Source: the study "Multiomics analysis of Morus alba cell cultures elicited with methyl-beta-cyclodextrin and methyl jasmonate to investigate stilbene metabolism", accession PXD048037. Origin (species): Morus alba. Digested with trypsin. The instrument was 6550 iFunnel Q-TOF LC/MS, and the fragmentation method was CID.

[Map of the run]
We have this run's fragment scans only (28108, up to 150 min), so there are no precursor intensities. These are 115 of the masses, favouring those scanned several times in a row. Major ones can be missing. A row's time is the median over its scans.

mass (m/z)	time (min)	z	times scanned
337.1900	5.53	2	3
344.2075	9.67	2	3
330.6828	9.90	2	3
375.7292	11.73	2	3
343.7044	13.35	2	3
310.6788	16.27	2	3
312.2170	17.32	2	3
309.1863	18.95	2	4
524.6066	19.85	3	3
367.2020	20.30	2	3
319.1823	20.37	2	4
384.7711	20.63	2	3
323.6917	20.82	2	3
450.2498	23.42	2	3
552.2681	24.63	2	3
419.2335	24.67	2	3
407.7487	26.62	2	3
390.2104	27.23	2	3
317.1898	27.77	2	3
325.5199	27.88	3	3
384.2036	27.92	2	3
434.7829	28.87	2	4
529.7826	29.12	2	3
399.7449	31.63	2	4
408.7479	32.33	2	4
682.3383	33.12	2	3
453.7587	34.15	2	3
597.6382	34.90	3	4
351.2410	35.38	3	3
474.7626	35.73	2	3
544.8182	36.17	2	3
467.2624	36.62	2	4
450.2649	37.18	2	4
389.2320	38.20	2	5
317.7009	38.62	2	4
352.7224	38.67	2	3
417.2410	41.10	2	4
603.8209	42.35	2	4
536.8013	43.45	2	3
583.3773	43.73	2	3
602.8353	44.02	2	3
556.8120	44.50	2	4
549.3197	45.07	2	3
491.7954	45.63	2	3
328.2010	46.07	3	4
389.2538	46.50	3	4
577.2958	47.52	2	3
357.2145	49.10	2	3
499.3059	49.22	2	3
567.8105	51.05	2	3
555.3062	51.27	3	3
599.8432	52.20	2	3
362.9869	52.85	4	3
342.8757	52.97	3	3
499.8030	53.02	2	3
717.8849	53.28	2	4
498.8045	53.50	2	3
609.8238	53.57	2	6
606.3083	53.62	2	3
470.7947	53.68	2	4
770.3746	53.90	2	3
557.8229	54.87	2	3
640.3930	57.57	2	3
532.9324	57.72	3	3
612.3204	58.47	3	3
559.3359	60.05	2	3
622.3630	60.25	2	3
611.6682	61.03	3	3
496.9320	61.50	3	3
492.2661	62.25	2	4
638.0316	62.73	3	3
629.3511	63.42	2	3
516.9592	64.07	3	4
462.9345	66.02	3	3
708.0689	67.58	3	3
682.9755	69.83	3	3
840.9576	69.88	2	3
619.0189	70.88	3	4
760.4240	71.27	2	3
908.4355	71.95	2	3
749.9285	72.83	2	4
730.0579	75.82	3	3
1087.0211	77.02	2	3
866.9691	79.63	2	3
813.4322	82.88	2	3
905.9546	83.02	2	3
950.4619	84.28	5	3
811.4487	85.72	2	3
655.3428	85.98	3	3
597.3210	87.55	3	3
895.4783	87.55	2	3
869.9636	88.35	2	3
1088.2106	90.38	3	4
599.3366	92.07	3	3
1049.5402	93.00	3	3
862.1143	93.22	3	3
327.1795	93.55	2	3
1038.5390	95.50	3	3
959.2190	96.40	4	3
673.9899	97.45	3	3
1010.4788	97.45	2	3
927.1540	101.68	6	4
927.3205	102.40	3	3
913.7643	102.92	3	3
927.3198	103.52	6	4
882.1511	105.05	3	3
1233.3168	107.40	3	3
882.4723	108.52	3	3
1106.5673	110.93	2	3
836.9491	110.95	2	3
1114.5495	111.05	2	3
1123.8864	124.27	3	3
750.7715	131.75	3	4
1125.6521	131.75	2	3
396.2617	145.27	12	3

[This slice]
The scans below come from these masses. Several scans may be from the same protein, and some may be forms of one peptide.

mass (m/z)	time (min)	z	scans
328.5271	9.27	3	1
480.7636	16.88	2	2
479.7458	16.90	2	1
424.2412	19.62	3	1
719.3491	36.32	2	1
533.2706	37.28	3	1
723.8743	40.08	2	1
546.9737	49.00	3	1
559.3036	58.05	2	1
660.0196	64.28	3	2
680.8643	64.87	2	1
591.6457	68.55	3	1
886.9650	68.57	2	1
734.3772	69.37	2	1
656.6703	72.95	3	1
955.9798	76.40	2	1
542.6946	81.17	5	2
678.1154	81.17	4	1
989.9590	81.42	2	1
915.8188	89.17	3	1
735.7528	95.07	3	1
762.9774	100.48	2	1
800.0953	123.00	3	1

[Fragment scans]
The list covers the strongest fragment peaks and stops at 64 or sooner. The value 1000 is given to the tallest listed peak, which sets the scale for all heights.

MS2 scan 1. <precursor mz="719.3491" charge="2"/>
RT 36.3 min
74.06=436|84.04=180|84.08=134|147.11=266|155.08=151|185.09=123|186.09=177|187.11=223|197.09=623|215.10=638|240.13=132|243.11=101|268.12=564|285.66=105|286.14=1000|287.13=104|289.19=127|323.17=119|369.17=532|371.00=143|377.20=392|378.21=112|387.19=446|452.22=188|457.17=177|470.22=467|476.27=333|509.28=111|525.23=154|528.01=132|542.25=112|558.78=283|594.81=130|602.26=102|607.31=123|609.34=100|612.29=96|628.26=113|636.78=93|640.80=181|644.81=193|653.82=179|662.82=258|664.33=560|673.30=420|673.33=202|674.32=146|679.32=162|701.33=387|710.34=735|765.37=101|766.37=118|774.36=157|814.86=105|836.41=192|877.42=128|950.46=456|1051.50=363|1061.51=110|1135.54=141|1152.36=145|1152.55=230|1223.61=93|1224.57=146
Best hit: (+42.01)-ATATTNATGMVTEK - near certain
Protein: Single-stranded DNA binding protein Ssb-like OB fold domain-containing protein (L484_001332, W9RPM9, Morus notabilis)
Fragment assignments:
286.14	b3
710.34	p-H2O^2
215.10	b2
197.09	b2-H2O
664.33	y6
369.17	b4-H2O
470.22	b5-H2O
950.46	y9
387.19	b4
74.06	imm. T
673.30	b7
377.20	y3
1051.50	y10
476.27	y4
147.11	y1
662.82	y13^2
1152.55	y11
187.11	a2
836.41	y8
653.82	y13-H2O^2
774.36	b8
1135.54	y11-NH3
607.31	y5
1061.51	b11
765.37	y7
612.29	y12^2
1223.61	y12

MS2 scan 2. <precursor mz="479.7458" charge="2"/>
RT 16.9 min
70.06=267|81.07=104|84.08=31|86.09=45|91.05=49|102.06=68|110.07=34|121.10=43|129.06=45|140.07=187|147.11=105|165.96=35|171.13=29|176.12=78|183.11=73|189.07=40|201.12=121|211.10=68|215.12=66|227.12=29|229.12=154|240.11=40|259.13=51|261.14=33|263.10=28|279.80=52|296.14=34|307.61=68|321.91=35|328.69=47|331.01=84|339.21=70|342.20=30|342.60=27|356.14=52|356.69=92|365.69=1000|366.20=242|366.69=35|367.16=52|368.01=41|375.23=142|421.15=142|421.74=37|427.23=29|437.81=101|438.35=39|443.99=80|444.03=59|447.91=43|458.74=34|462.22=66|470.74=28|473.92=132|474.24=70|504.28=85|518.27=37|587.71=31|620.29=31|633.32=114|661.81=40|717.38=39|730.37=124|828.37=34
Best hit: EVPEEVTR - toss-up
Protein: Uncharacterized protein (L484_023870, W9RTT6, Morus notabilis), if the peptide is right
Fragment assignments:
365.69	y6^2
70.06	imm. P
229.12	b2
375.23	y3
730.37	y6
201.12	a2
633.32	y5
356.69	y6-H2O^2
504.28	y4
102.06	a1
470.74	p-H2O^2

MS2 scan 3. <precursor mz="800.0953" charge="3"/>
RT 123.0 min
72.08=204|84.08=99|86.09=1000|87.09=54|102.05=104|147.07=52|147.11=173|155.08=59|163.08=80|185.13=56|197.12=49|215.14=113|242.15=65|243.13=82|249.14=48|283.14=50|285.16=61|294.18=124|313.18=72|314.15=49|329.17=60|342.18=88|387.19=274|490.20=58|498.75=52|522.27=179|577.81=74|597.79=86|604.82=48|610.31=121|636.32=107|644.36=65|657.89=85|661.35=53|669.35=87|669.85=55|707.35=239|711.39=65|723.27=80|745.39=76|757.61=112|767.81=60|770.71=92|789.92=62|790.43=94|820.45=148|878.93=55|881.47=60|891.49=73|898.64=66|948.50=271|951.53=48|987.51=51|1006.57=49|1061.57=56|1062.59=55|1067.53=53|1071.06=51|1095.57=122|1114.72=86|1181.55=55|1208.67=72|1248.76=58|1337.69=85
Best hit: SGLEPGNLLDVLELGAIANPMFK - near certain
Protein: Putative oxidoreductase (L484_027144, W9S144, Morus notabilis)
Fragment assignments:
86.09	imm. L/I
387.19	b4
948.50	y9
707.35	y6
72.08	imm. V
522.27	y4
820.45	y7
294.18	y2
1095.57	b11
636.32	y5
84.08	imm. K-NH3
1337.69	b13
243.13	internal LE
891.49	y8
1208.67	b12
881.47	b9
185.13	internal AI
1061.57	y10
1071.06	y20^2
283.14	internal ANP

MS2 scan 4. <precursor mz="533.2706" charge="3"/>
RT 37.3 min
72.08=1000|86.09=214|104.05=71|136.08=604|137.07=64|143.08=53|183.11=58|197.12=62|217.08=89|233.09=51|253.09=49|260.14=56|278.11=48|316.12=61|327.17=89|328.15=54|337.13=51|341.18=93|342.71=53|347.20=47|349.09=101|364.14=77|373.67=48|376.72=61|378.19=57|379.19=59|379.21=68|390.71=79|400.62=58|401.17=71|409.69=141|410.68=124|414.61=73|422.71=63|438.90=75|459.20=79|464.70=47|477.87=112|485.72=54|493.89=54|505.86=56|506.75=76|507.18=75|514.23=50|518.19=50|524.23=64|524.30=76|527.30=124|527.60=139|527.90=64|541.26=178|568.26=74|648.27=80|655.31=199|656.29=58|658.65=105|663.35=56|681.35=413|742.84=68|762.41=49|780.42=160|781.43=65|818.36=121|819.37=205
Best hit: TLHSELVYNYSGSK - very likely
Protein: TP53RK-binding protein (L484_027533, W9SMK9, Morus notabilis)
Fragment assignments:
72.08	imm. V
136.08	imm. Y
681.35	b6
86.09	imm. L/I
655.31	y6
541.26	y5
780.42	b7
409.69	y7^2
527.60	p-NH3^3
818.36	y7
341.18	b6^2
217.08	internal SE
390.71	b7^2
506.75	y9-H2O^2
568.26	b5
401.17	y7-NH3^2
524.23	y5-NH3
197.12	b2-H2O
378.19	y4
663.35	b6-H2O
328.15	y6^2
762.41	b7-H2O
278.11	internal YN

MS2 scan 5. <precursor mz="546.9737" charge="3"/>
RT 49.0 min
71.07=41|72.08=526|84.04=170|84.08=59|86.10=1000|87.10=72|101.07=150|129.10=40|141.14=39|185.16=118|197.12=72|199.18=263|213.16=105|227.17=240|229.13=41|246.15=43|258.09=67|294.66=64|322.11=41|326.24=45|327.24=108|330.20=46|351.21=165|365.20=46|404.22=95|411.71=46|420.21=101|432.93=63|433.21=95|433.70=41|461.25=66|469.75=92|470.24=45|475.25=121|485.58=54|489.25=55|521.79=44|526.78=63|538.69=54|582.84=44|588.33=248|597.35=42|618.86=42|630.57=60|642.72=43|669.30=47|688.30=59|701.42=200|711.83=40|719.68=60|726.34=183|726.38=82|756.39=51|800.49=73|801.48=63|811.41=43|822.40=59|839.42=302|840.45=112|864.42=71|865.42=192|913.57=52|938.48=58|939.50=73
Best hit: KPAEDGQLVILAAGEK - very likely
Protein: Putative oxidoreductase (L484_027144, W9S144, Morus notabilis)
Fragment assignments:
86.10	imm. L/I
72.08	imm. V
839.42	b8
199.18	internal IL-CO
588.33	y6
227.17	internal IL
701.42	y7
726.34	b7
84.04	imm. E-H2O
351.21	y7^2
101.07	imm. Q
475.25	y5
213.16	internal LV
420.21	b8^2
404.22	y4
469.75	b9^2
800.49	y8
822.40	b8-NH3
938.48	b9
913.57	y9
582.84	b11^2
229.13	y5-H2O^2

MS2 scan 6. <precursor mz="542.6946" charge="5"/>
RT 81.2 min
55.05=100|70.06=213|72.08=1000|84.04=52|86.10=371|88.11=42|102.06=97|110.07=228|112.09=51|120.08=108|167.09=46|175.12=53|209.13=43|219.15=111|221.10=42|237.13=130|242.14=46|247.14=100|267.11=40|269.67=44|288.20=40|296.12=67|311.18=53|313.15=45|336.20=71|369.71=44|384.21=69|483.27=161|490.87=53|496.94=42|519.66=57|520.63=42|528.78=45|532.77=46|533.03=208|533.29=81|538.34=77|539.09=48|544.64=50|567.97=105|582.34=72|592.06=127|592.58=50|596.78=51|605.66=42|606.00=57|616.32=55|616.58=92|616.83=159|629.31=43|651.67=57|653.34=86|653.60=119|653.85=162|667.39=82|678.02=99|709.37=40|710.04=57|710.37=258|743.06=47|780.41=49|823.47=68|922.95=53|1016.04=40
Best hit: VFVHVPSEIAAHEVEEIGVEHLLR - near certain
Protein: Putative 26S proteasome non-ATPase regulatory subunit 7 (L484_026375, W9R630, Morus notabilis)
Fragment assignments:
72.08	imm. V
86.10	imm. L/I
110.07	imm. H
70.06	imm. P
483.27	b4
237.13	internal VH
219.15	a2
120.08	imm. F
567.97	y15^3
247.14	b2
102.06	imm. E
667.39	y5
538.34	y4
582.34	b5
823.47	y7
606.00	y16^3 iso1
710.04	y19^3
175.12	y1
84.04	imm. E-H2O
112.09	imm. R-NH3
780.41	y13^2
539.09	p-H2O^5
743.06	y20^3
242.14	b4^2
269.67	y4^2
605.66	y16^3
267.11	internal HE
288.20	y2

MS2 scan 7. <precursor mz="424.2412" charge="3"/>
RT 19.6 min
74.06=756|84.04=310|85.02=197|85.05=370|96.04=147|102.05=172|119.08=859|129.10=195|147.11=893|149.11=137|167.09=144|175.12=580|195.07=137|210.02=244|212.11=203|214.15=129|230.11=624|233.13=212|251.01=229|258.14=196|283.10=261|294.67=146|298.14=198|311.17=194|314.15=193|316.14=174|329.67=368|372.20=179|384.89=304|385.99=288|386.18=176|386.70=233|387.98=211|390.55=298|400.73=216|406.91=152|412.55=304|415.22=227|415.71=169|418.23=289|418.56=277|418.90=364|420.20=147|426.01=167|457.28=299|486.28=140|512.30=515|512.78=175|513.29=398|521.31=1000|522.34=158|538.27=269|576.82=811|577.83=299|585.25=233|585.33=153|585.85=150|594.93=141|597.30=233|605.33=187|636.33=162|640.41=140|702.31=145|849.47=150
Best hit: TQQISARPIEK - very likely
Protein: Putative 26S proteasome non-ATPase regulatory subunit 7 (L484_026375, W9R630, Morus notabilis)
Fragment assignments:
521.31	y9^2
147.11	y1
576.82	y10-NH3^2
74.06	y1^2
230.11	b2
512.30	y9-H2O^2
457.28	y8^2
418.23	p-H2O^3
400.73	y7^2
212.11	b2-H2O
258.14	y2-H2O
129.10	y1-H2O
512.78	y9-NH3^2
585.33	y10^2

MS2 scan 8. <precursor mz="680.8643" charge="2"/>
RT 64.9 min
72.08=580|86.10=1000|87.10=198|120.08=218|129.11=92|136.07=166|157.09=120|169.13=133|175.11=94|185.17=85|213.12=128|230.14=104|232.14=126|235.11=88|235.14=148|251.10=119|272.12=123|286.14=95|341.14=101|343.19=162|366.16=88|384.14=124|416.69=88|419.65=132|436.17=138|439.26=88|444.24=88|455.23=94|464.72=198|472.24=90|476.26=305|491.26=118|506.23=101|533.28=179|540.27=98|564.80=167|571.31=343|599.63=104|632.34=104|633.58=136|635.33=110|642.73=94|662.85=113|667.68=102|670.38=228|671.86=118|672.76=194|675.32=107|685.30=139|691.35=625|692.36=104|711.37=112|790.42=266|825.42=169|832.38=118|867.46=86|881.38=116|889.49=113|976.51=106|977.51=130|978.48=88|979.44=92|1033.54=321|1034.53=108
Best hit: VDIGSVVGTGPFGR - near certain
Protein: a variant or close relative of Dihydrolipoamide acetyltransferase component of pyruvate dehydrogenase complex (L484_016448, W9R816, Morus notabilis)
Fragment assignments:
86.10	imm. L/I
691.35	y7
72.08	imm. V
571.31	b6
1033.54	y11
476.26	y4
790.42	y8
670.38	b7
87.10	imm. L/I iso1
533.28	y5
564.80	y12-H2O^2
977.51	y10 iso1
232.14	y2
671.86	p-H2O^2
889.49	y9
976.51	y10
129.11	imm. R
472.24	b5
444.24	a5
867.46	b10-H2O

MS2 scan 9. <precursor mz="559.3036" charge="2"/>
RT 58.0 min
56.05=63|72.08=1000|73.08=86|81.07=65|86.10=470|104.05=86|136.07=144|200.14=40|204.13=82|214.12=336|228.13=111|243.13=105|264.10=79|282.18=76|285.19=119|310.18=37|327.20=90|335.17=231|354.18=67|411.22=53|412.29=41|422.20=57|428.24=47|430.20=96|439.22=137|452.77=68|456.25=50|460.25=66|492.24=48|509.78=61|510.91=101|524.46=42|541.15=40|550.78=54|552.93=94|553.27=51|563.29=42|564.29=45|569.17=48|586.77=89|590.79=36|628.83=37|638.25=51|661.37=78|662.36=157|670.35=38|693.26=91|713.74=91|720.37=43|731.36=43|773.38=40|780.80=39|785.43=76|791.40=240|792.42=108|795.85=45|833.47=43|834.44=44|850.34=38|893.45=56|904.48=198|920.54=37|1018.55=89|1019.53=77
Best hit: VNLEVDIMGK - near certain
Protein: Riboflavin synthase (L484_009818, W9STD1, Morus notabilis)
Fragment assignments:
72.08	imm. V
86.10	imm. L/I
214.12	b2
791.40	y7
335.17	y3
904.48	y8
662.36	y6
439.22	b4-NH3
228.13	internal NL
243.13	internal LE
327.20	b3
104.05	imm. M
204.13	y2
550.78	p-NH3^2
456.25	b4
563.29	y5
773.38	y7-H2O
670.35	b6
310.18	b3-NH3

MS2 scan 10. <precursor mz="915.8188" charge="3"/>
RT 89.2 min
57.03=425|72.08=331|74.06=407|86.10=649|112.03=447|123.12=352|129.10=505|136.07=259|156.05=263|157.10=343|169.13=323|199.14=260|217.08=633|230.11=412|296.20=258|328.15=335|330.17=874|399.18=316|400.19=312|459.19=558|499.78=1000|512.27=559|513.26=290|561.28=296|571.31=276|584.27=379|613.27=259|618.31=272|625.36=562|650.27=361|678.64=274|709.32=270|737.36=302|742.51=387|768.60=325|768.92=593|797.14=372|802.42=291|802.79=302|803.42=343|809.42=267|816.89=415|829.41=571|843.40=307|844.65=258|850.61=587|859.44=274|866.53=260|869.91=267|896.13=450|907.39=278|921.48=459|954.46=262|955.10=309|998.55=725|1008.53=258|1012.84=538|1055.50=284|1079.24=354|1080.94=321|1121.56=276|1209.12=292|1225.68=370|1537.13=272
Best hit: SELISISYTQSPDVGGLPVALGGELKD - very likely
Protein: Uncharacterized protein (L484_023870, W9RTT6, Morus notabilis)
Fragment assignments:
499.78	y10^2
330.17	b3
998.55	y10
86.10	imm. L/I
217.08	b2
768.92	y16^2
625.36	b6-H2O
512.27	b5-H2O
74.06	imm. T
1225.68	y13
803.42	y17-H2O^2
72.08	imm. V
399.18	internal SPDV
561.28	y5
802.42	y8
618.31	y6
1008.53	y20^2

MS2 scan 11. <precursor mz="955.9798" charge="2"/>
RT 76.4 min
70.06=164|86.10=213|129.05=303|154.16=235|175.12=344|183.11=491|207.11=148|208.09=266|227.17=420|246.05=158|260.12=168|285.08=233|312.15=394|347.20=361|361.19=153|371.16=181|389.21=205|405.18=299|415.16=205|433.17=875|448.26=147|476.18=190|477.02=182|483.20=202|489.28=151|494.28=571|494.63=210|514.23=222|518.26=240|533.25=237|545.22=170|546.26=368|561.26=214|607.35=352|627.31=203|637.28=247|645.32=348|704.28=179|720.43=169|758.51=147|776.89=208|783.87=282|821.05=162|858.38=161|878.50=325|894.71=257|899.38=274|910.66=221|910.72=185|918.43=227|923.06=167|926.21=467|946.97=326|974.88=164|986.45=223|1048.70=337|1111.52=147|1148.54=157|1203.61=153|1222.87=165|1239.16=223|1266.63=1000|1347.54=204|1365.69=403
Best hit: ISECLVGDDTGTILFTAR - near certain
Protein: Single-stranded DNA binding protein Ssb-like OB fold domain-containing protein (L484_001332, W9RPM9, Morus notabilis)
Fragment assignments:
1266.63	y12
433.17	b4
1365.69	y13
312.15	b3-H2O
546.26	b5
347.20	y3
607.35	y5
645.32	b6
175.12	y1
946.97	p-H2O^2
878.50	y8
405.18	a4
518.26	a5
415.16	b4-H2O
720.43	y6
260.12	internal TGT

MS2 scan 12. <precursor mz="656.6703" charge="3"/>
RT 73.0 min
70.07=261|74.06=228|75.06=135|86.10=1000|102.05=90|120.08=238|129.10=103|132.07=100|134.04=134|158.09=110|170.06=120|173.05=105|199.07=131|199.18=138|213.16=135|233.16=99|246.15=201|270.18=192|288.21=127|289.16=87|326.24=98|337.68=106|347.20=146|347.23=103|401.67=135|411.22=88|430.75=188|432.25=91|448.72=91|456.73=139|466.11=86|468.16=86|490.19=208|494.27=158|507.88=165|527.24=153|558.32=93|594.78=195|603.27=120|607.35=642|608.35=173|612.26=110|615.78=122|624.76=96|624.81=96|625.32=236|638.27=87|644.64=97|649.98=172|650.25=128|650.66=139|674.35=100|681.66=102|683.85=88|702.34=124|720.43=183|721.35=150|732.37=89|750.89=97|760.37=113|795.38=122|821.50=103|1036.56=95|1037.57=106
Against scan 11, the neutral mass is about 57.04 Da heavier. Recurring here: that scan's y3, y5 and y6.
Best hit: ISEC(+57.02)LVGDDTGTILFTAR - very likely
Protein: Single-stranded DNA binding protein Ssb-like OB fold domain-containing protein (L484_001332, W9RPM9, Morus notabilis)
Fragment assignments:
86.10	imm. L/I
607.35	y5
120.08	imm. F
625.32	y12-NH3^2
74.06	imm. T
490.19	b4
246.15	y2
270.18	internal LVG
430.75	y8-H2O^2
720.43	y6
494.27	y4
347.20	y3
650.66	p-H2O^3
702.34	b6
603.27	b5
821.50	y7
674.35	y13-H2O^2
624.81	y12-H2O^2
102.05	imm. E

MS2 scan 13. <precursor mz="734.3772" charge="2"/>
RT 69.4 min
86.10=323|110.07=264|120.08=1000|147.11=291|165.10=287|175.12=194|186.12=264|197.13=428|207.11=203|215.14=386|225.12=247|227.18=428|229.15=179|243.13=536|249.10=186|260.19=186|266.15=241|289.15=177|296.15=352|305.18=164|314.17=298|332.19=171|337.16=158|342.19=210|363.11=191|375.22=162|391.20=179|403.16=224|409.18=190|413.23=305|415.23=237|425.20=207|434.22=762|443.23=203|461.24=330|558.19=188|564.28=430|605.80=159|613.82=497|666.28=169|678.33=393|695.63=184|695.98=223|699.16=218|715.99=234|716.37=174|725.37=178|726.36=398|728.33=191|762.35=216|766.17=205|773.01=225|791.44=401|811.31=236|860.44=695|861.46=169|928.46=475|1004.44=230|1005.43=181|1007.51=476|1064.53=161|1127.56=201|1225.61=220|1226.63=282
Best hit: ELAFFNQALEGTK - near certain
Protein: rRNA-processing protein EBP2-like protein (L484_012206, W9QN96, Morus notabilis)
Fragment assignments:
120.08	imm. F
434.22	y4
860.44	y8
243.13	b2
1007.51	y9
215.14	a2
296.15	b3-H2O
461.24	b4
86.10	imm. L/I
314.17	b3
147.11	y1
225.12	b2-H2O
1225.61	y11
443.23	b4-H2O
409.18	internal FFN
725.37	p-H2O^2
305.18	y3

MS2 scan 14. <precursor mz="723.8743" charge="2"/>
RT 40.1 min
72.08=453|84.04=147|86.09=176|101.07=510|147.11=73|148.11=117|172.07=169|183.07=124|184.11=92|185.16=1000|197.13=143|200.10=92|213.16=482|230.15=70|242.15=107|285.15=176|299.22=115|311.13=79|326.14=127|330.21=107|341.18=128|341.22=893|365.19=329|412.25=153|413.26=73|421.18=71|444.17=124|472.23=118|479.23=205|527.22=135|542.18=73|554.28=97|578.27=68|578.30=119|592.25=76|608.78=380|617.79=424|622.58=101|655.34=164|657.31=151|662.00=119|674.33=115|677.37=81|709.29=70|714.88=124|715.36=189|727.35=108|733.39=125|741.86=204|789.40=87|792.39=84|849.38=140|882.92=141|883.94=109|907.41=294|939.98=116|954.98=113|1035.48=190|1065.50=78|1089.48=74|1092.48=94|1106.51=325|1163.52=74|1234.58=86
Best hit: VLQAQDDVVNSMK - very likely
Protein: V-type proton ATPase subunit E (L484_012086, W9RQ18, Morus notabilis)
Fragment assignments:
185.16	a2
341.22	b3
101.07	imm. Q
213.16	b2
72.08	imm. V
617.79	y11^2
608.78	y11-H2O^2
365.19	y3
1106.51	y10
907.41	y8
479.23	y4
1035.48	y9
715.36	p-NH3^2
86.09	imm. L/I
655.34	b6
412.25	b4
578.30	y5
674.33	y12^2
200.10	internal QA
1234.58	y11
792.39	y7
677.37	y6
1065.50	b10-NH3
1089.48	y10-NH3
147.11	y1

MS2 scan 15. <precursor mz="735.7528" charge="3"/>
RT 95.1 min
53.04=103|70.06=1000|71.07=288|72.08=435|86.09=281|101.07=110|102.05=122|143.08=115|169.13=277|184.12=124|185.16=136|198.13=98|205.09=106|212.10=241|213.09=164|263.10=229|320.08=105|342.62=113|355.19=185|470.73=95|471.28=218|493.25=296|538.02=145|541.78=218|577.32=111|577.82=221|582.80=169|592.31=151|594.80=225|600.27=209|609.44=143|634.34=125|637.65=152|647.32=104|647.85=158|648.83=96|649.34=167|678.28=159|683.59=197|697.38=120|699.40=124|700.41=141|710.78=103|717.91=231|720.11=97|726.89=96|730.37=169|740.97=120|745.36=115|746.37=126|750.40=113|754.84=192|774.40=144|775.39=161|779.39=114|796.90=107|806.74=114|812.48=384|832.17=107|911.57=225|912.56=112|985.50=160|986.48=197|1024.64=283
Best hit: LFHNYVPNPVLVIIDVQPK - very likely
Protein: a variant or close relative of Putative 26S proteasome non-ATPase regulatory subunit 7 (L484_026375, W9R630, Morus notabilis)
Fragment assignments:
70.06	imm. P
72.08	imm. V
812.48	y7
493.25	b8^2
1024.64	y9
86.09	imm. L/I
911.57	y8
541.78	b9^2
471.28	y4
582.80	b10-NH3^2
985.50	b8
647.85	b11^2
774.40	b6
699.40	y6
697.38	b12^2

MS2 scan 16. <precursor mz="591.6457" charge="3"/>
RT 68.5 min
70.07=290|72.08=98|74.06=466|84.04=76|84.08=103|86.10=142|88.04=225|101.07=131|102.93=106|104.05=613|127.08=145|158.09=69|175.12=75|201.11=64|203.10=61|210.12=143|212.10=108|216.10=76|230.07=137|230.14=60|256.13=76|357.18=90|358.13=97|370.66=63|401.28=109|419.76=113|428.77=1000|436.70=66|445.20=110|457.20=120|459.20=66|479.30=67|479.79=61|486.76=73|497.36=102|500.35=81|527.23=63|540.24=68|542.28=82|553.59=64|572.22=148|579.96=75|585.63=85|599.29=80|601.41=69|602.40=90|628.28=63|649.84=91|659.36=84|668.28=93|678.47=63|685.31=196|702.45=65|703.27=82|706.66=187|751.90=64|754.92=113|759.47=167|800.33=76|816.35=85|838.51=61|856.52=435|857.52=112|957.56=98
Best hit: NDQVDIMTPGTTVILR - near certain
Protein: Single-stranded DNA binding protein Ssb-like OB fold domain-containing protein (L484_001332, W9RPM9, Morus notabilis)
Fragment assignments:
428.77	y8^2
104.05	imm. M
74.06	imm. T
856.52	y8
70.07	imm. P
88.04	imm. D
685.31	b6
759.47	y7
572.22	b5
86.10	imm. L/I
230.07	b2
101.07	imm. Q
457.20	b4
419.76	y8-H2O^2
401.28	y3
72.08	imm. V
957.56	y9
358.13	b3
668.28	b6-NH3
649.84	y12-H2O^2
357.18	internal TPGT
816.35	b7
500.35	y4
84.04	imm. Q-NH3
256.13	internal TPG
175.12	y1
158.09	y1-NH3
601.41	y5
479.30	y9^2
702.45	y6
203.10	internal TT
838.51	y8-H2O

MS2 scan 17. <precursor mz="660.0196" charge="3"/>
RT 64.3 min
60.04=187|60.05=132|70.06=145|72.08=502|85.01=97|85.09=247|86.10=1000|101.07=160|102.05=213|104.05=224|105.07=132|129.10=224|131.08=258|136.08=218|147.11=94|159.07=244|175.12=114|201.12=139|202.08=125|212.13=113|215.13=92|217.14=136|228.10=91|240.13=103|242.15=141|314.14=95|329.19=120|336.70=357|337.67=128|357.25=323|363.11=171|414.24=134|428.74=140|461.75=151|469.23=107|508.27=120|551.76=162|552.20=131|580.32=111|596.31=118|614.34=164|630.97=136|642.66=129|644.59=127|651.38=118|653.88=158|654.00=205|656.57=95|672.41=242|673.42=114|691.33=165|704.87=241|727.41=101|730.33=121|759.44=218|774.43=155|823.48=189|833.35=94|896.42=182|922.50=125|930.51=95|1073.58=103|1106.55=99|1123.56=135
Best hit: LKGPSMIQSNYSPAFPLK - near certain
Protein: Putative oxidoreductase (L484_027144, W9S144, Morus notabilis)
Fragment assignments:
86.10	imm. L/I
336.70	y6^2
357.25	y3
672.41	y6
104.05	imm. M
129.10	y1-H2O
136.08	imm. Y
759.44	y7
614.34	b6
101.07	imm. Q
461.75	y8^2
70.06	imm. P
242.15	b5^2
1123.56	y10
922.50	y8
596.31	b6-H2O
727.41	b7
1106.55	y10-NH3
147.11	y1

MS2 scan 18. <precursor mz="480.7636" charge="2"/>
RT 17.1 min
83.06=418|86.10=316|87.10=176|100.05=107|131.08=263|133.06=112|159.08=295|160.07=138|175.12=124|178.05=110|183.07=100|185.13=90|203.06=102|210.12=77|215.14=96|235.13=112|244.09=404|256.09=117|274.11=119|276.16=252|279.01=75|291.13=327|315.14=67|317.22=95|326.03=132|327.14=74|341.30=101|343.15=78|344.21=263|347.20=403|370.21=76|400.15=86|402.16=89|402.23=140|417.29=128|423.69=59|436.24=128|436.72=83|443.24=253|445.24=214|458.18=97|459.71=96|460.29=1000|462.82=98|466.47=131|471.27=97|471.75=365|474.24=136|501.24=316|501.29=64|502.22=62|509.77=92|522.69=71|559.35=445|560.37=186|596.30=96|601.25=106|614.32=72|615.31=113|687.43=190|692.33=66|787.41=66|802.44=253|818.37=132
Best hit: ASDQVLATR - very likely
Protein: Ran-specific GTPase-activating protein 2 (L484_019435, W9S4T9, Morus notabilis)
Fragment assignments:
460.29	y4
559.35	y5
244.09	internal DQ
347.20	y3
471.75	p-H2O^2
501.24	b5
86.10	imm. L/I
159.08	b2
131.08	a2
344.21	y6^2
802.44	y7
276.16	y2
445.24	y8^2
687.43	y6
436.24	y8-H2O^2
175.12	y1
256.09	b3-H2O
596.30	b6-H2O
185.13	internal LA
402.16	b4
436.72	y8-NH3^2
614.32	b6

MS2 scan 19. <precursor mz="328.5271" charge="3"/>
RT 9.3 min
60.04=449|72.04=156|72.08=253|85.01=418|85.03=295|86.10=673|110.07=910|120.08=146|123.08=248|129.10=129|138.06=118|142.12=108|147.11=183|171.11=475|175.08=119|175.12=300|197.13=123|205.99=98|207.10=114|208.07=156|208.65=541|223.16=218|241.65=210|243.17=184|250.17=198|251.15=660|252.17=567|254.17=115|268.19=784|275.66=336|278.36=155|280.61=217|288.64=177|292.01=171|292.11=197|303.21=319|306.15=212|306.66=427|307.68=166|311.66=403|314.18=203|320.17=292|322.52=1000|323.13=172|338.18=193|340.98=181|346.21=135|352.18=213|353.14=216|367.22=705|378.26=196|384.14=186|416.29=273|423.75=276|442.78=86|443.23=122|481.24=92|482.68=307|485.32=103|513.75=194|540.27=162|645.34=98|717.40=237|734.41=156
Best hit: HITESLKR - near certain
Protein: TP53RK-binding protein (L484_027533, W9SMK9, Morus notabilis)
Fragment assignments:
322.52	p-H2O^3
110.07	imm. H
367.22	y6^2
86.10	imm. L/I
251.15	b2
252.17	y4^2
208.65	y3^2
60.04	imm. S
303.21	y2
175.12	y1
423.75	y7^2
416.29	y3
223.16	a2
243.17	y4-H2O^2
307.68	y5-H2O^2
485.32	y4-H2O
481.24	b4

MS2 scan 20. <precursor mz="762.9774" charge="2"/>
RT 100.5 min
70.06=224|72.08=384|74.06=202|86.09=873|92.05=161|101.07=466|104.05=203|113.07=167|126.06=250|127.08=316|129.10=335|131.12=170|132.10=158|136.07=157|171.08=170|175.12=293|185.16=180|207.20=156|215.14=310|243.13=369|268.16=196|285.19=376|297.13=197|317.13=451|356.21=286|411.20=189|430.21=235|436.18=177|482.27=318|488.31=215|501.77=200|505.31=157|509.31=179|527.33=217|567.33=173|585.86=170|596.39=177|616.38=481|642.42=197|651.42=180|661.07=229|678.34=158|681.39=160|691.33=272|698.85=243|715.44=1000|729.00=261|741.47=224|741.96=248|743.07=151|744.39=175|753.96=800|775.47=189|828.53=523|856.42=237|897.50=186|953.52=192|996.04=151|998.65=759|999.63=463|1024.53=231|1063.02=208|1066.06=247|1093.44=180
Best hit: ELLK(+43.01)GLIVQSLLR - very likely
Protein: V-type proton ATPase subunit E (L484_012086, W9RQ18, Morus notabilis)
Fragment assignments:
715.44	y6
86.09	imm. L/I
753.96	p-H2O^2
998.65	y9
828.53	y7
616.38	y5
72.08	imm. V
243.13	b2
215.14	a2
175.12	y1
356.21	b3
527.33	b4
488.31	y4
509.31	b4-H2O

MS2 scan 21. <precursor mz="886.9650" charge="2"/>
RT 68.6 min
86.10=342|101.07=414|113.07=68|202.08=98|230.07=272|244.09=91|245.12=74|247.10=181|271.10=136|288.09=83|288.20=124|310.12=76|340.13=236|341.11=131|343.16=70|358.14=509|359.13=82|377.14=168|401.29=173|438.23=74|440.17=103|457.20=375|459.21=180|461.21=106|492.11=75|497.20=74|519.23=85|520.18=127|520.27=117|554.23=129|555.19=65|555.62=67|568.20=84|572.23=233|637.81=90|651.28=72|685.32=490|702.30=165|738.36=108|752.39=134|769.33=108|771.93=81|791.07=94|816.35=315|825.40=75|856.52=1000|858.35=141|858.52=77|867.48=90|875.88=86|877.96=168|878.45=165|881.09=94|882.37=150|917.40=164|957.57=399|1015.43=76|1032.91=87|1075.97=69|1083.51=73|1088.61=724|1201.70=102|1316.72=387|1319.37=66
The same neutral mass as scan 16, at another charge and at about the same time. Shared peaks include that scan's b2, b3, b4, b5, b6, b7, y8 and y9.
Best hit: NDQVDIMTPGTTVILR - near certain
Protein: Single-stranded DNA binding protein Ssb-like OB fold domain-containing protein (L484_001332, W9RPM9, Morus notabilis)
Fragment assignments:
856.52	y8
1088.61	y10
358.14	b3
685.32	b6
101.07	imm. Q
957.57	y9
1316.72	y12
457.20	b4
86.10	imm. L/I
816.35	b7
230.07	b2
340.13	b3-H2O
572.23	b5
401.29	y3
877.96	p-H2O^2
878.45	p-NH3^2
917.40	b8
341.11	b3-NH3
461.21	internal DIMT
1201.70	y11
202.08	a2
244.09	internal DQ
343.16	internal DQV

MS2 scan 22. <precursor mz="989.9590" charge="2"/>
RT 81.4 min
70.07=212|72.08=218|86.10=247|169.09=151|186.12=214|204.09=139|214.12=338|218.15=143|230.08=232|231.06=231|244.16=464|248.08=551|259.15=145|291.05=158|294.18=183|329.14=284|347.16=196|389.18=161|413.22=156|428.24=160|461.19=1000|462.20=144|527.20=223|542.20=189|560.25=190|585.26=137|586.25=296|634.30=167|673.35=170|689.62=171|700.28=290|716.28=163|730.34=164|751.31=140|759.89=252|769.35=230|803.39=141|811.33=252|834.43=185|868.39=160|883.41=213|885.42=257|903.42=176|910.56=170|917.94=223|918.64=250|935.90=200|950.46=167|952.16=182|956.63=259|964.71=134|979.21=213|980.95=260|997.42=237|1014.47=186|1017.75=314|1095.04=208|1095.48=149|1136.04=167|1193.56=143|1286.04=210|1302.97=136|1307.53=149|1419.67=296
Best hit: EDNNLSLVEYELVNVDN - very likely
Protein: Single-stranded DNA binding protein Ssb-like OB fold domain-containing protein (L484_001332, W9RPM9, Morus notabilis)
Fragment assignments:
461.19	y4
248.08	y2
586.25	b5
1419.67	b12
329.14	y3-H2O
980.95	p-H2O^2
885.42	b8
86.10	imm. L/I
997.42	b9-NH3
231.06	y2-NH3
72.08	imm. V
1014.47	b9
673.35	y6
868.39	b8-NH3
428.24	internal NLSL
1193.56	y10

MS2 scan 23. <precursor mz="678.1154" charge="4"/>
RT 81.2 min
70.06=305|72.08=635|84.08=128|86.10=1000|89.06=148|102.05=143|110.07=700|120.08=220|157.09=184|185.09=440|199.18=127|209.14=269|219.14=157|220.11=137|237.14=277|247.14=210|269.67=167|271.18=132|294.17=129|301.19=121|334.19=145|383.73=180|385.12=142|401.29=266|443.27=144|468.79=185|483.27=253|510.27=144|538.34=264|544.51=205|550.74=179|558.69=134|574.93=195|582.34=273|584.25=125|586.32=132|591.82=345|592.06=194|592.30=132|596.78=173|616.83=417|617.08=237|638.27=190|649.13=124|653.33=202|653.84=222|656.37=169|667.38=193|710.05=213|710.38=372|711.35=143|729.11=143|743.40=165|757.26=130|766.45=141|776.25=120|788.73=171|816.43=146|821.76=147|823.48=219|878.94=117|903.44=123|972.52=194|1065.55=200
Same neutral mass as scan 6, at another charge and at about the same time. The peaks in common include that scan's b2, b4, b5, y4, y4^2, y5, y7 and y19^3.
Best hit: VFVHVPSEIAAHEVEEIGVEHLLR - very likely
Protein: Putative 26S proteasome non-ATPase regulatory subunit 7 (L484_026375, W9R630, Morus notabilis)
Fragment assignments:
86.10	imm. L/I
110.07	imm. H
72.08	imm. V
185.09	internal PS
70.06	imm. P
582.34	b5
401.29	y3
538.34	y4
483.27	b4
120.08	imm. F
823.48	y7
710.05	y19^3
247.14	b2
972.52	y17^2
667.38	y5
468.79	y8^2
383.73	y6^2
788.73	y21^3
269.67	y4^2
219.14	a2
821.76	y22^3
334.19	y5^2
102.05	imm. E
766.45	y6
271.18	y2-NH3

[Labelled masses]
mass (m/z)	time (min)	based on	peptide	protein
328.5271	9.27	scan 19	HITESLKR	TP53RK-binding protein (W9SMK9)
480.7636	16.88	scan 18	ASDQVLATR	Ran-specific GTPase-activating protein 2 (W9S4T9)
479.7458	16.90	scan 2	EVPEEVTR (uncertain)	Uncharacterized protein (W9RTT6), if the peptide is right
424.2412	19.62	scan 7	TQQISARPIEK	Putative 26S proteasome non-ATPase regulatory subunit 7 (W9R630)
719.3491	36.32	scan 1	(+42.01)-ATATTNATGMVTEK	Single-stranded DNA binding protein Ssb-like OB fold domain-containing protein (W9RPM9)
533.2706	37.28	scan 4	TLHSELVYNYSGSK	TP53RK-binding protein (W9SMK9)
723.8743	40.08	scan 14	VLQAQDDVVNSMK	V-type proton ATPase subunit E (W9RQ18)
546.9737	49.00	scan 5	KPAEDGQLVILAAGEK	Putative oxidoreductase (W9S144)
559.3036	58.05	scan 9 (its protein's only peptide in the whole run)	VNLEVDIMGK	Riboflavin synthase (W9STD1) (rests on one peptide)
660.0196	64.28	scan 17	LKGPSMIQSNYSPAFPLK	Putative oxidoreductase (W9S144)
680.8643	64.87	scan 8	VDIGSVVGTGPFGR	a variant or close relative of Dihydrolipoamide acetyltransferase component of pyruvate dehydrogenase complex (W9R816)
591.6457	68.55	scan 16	NDQVDIMTPGTTVILR	Single-stranded DNA binding protein Ssb-like OB fold domain-containing protein (W9RPM9)
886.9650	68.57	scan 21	NDQVDIMTPGTTVILR	Single-stranded DNA binding protein Ssb-like OB fold domain-containing protein (W9RPM9)
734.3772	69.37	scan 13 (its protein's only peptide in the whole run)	ELAFFNQALEGTK	rRNA-processing protein EBP2-like protein (W9QN96) (rests on one peptide)
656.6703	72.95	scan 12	ISEC(+57.02)LVGDDTGTILFTAR	Single-stranded DNA binding protein Ssb-like OB fold domain-containing protein (W9RPM9)
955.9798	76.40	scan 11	ISECLVGDDTGTILFTAR	Single-stranded DNA binding protein Ssb-like OB fold domain-containing protein (W9RPM9)
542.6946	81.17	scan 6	VFVHVPSEIAAHEVEEIGVEHLLR	Putative 26S proteasome non-ATPase regulatory subunit 7 (W9R630)
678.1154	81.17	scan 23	VFVHVPSEIAAHEVEEIGVEHLLR	Putative 26S proteasome non-ATPase regulatory subunit 7 (W9R630)
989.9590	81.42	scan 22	EDNNLSLVEYELVNVDN	Single-stranded DNA binding protein Ssb-like OB fold domain-containing protein (W9RPM9)
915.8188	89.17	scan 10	SELISISYTQSPDVGGLPVALGGELKD	Uncharacterized protein (W9RTT6)
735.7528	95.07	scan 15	LFHNYVPNPVLVIIDVQPK	a variant or close relative of Putative 26S proteasome non-ATPase regulatory subunit 7 (W9R630)
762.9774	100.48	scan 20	ELLK(+43.01)GLIVQSLLR	V-type proton ATPase subunit E (W9RQ18)
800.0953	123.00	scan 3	SGLEPGNLLDVLELGAIANPMFK	Putative oxidoreductase (W9S144)

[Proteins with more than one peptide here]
- Scans 1, 11, 12, 16, 21 and 22: 4 peptides of Single-stranded DNA binding protein Ssb-like OB fold domain-containing protein (L484_001332, W9RPM9, Morus notabilis). These scans cover residues 2-15, 69-102 and 135-151 of its 151 residues.
- Scans 3, 5 and 17: 3 peptides of Putative oxidoreductase (L484_027144, W9S144, Morus notabilis). These scans cover residues 125-140 and 194-234 of its 291 residues.
- Scans 4 and 19: 2 peptides of TP53RK-binding protein (L484_027533, W9SMK9, Morus notabilis). These scans cover residues 72-93 of its 171 residues.
- Scans 6, 7, 15 and 23: 3 peptides of Putative 26S proteasome non-ATPase regulatory subunit 7 (L484_026375, W9R630, Morus notabilis) or of its close relatives.
- Scans 14 and 20: 2 peptides of V-type proton ATPase subunit E (L484_012086, W9RQ18, Morus notabilis). These scans cover residues 81-93 and 112-124 of its 230 residues.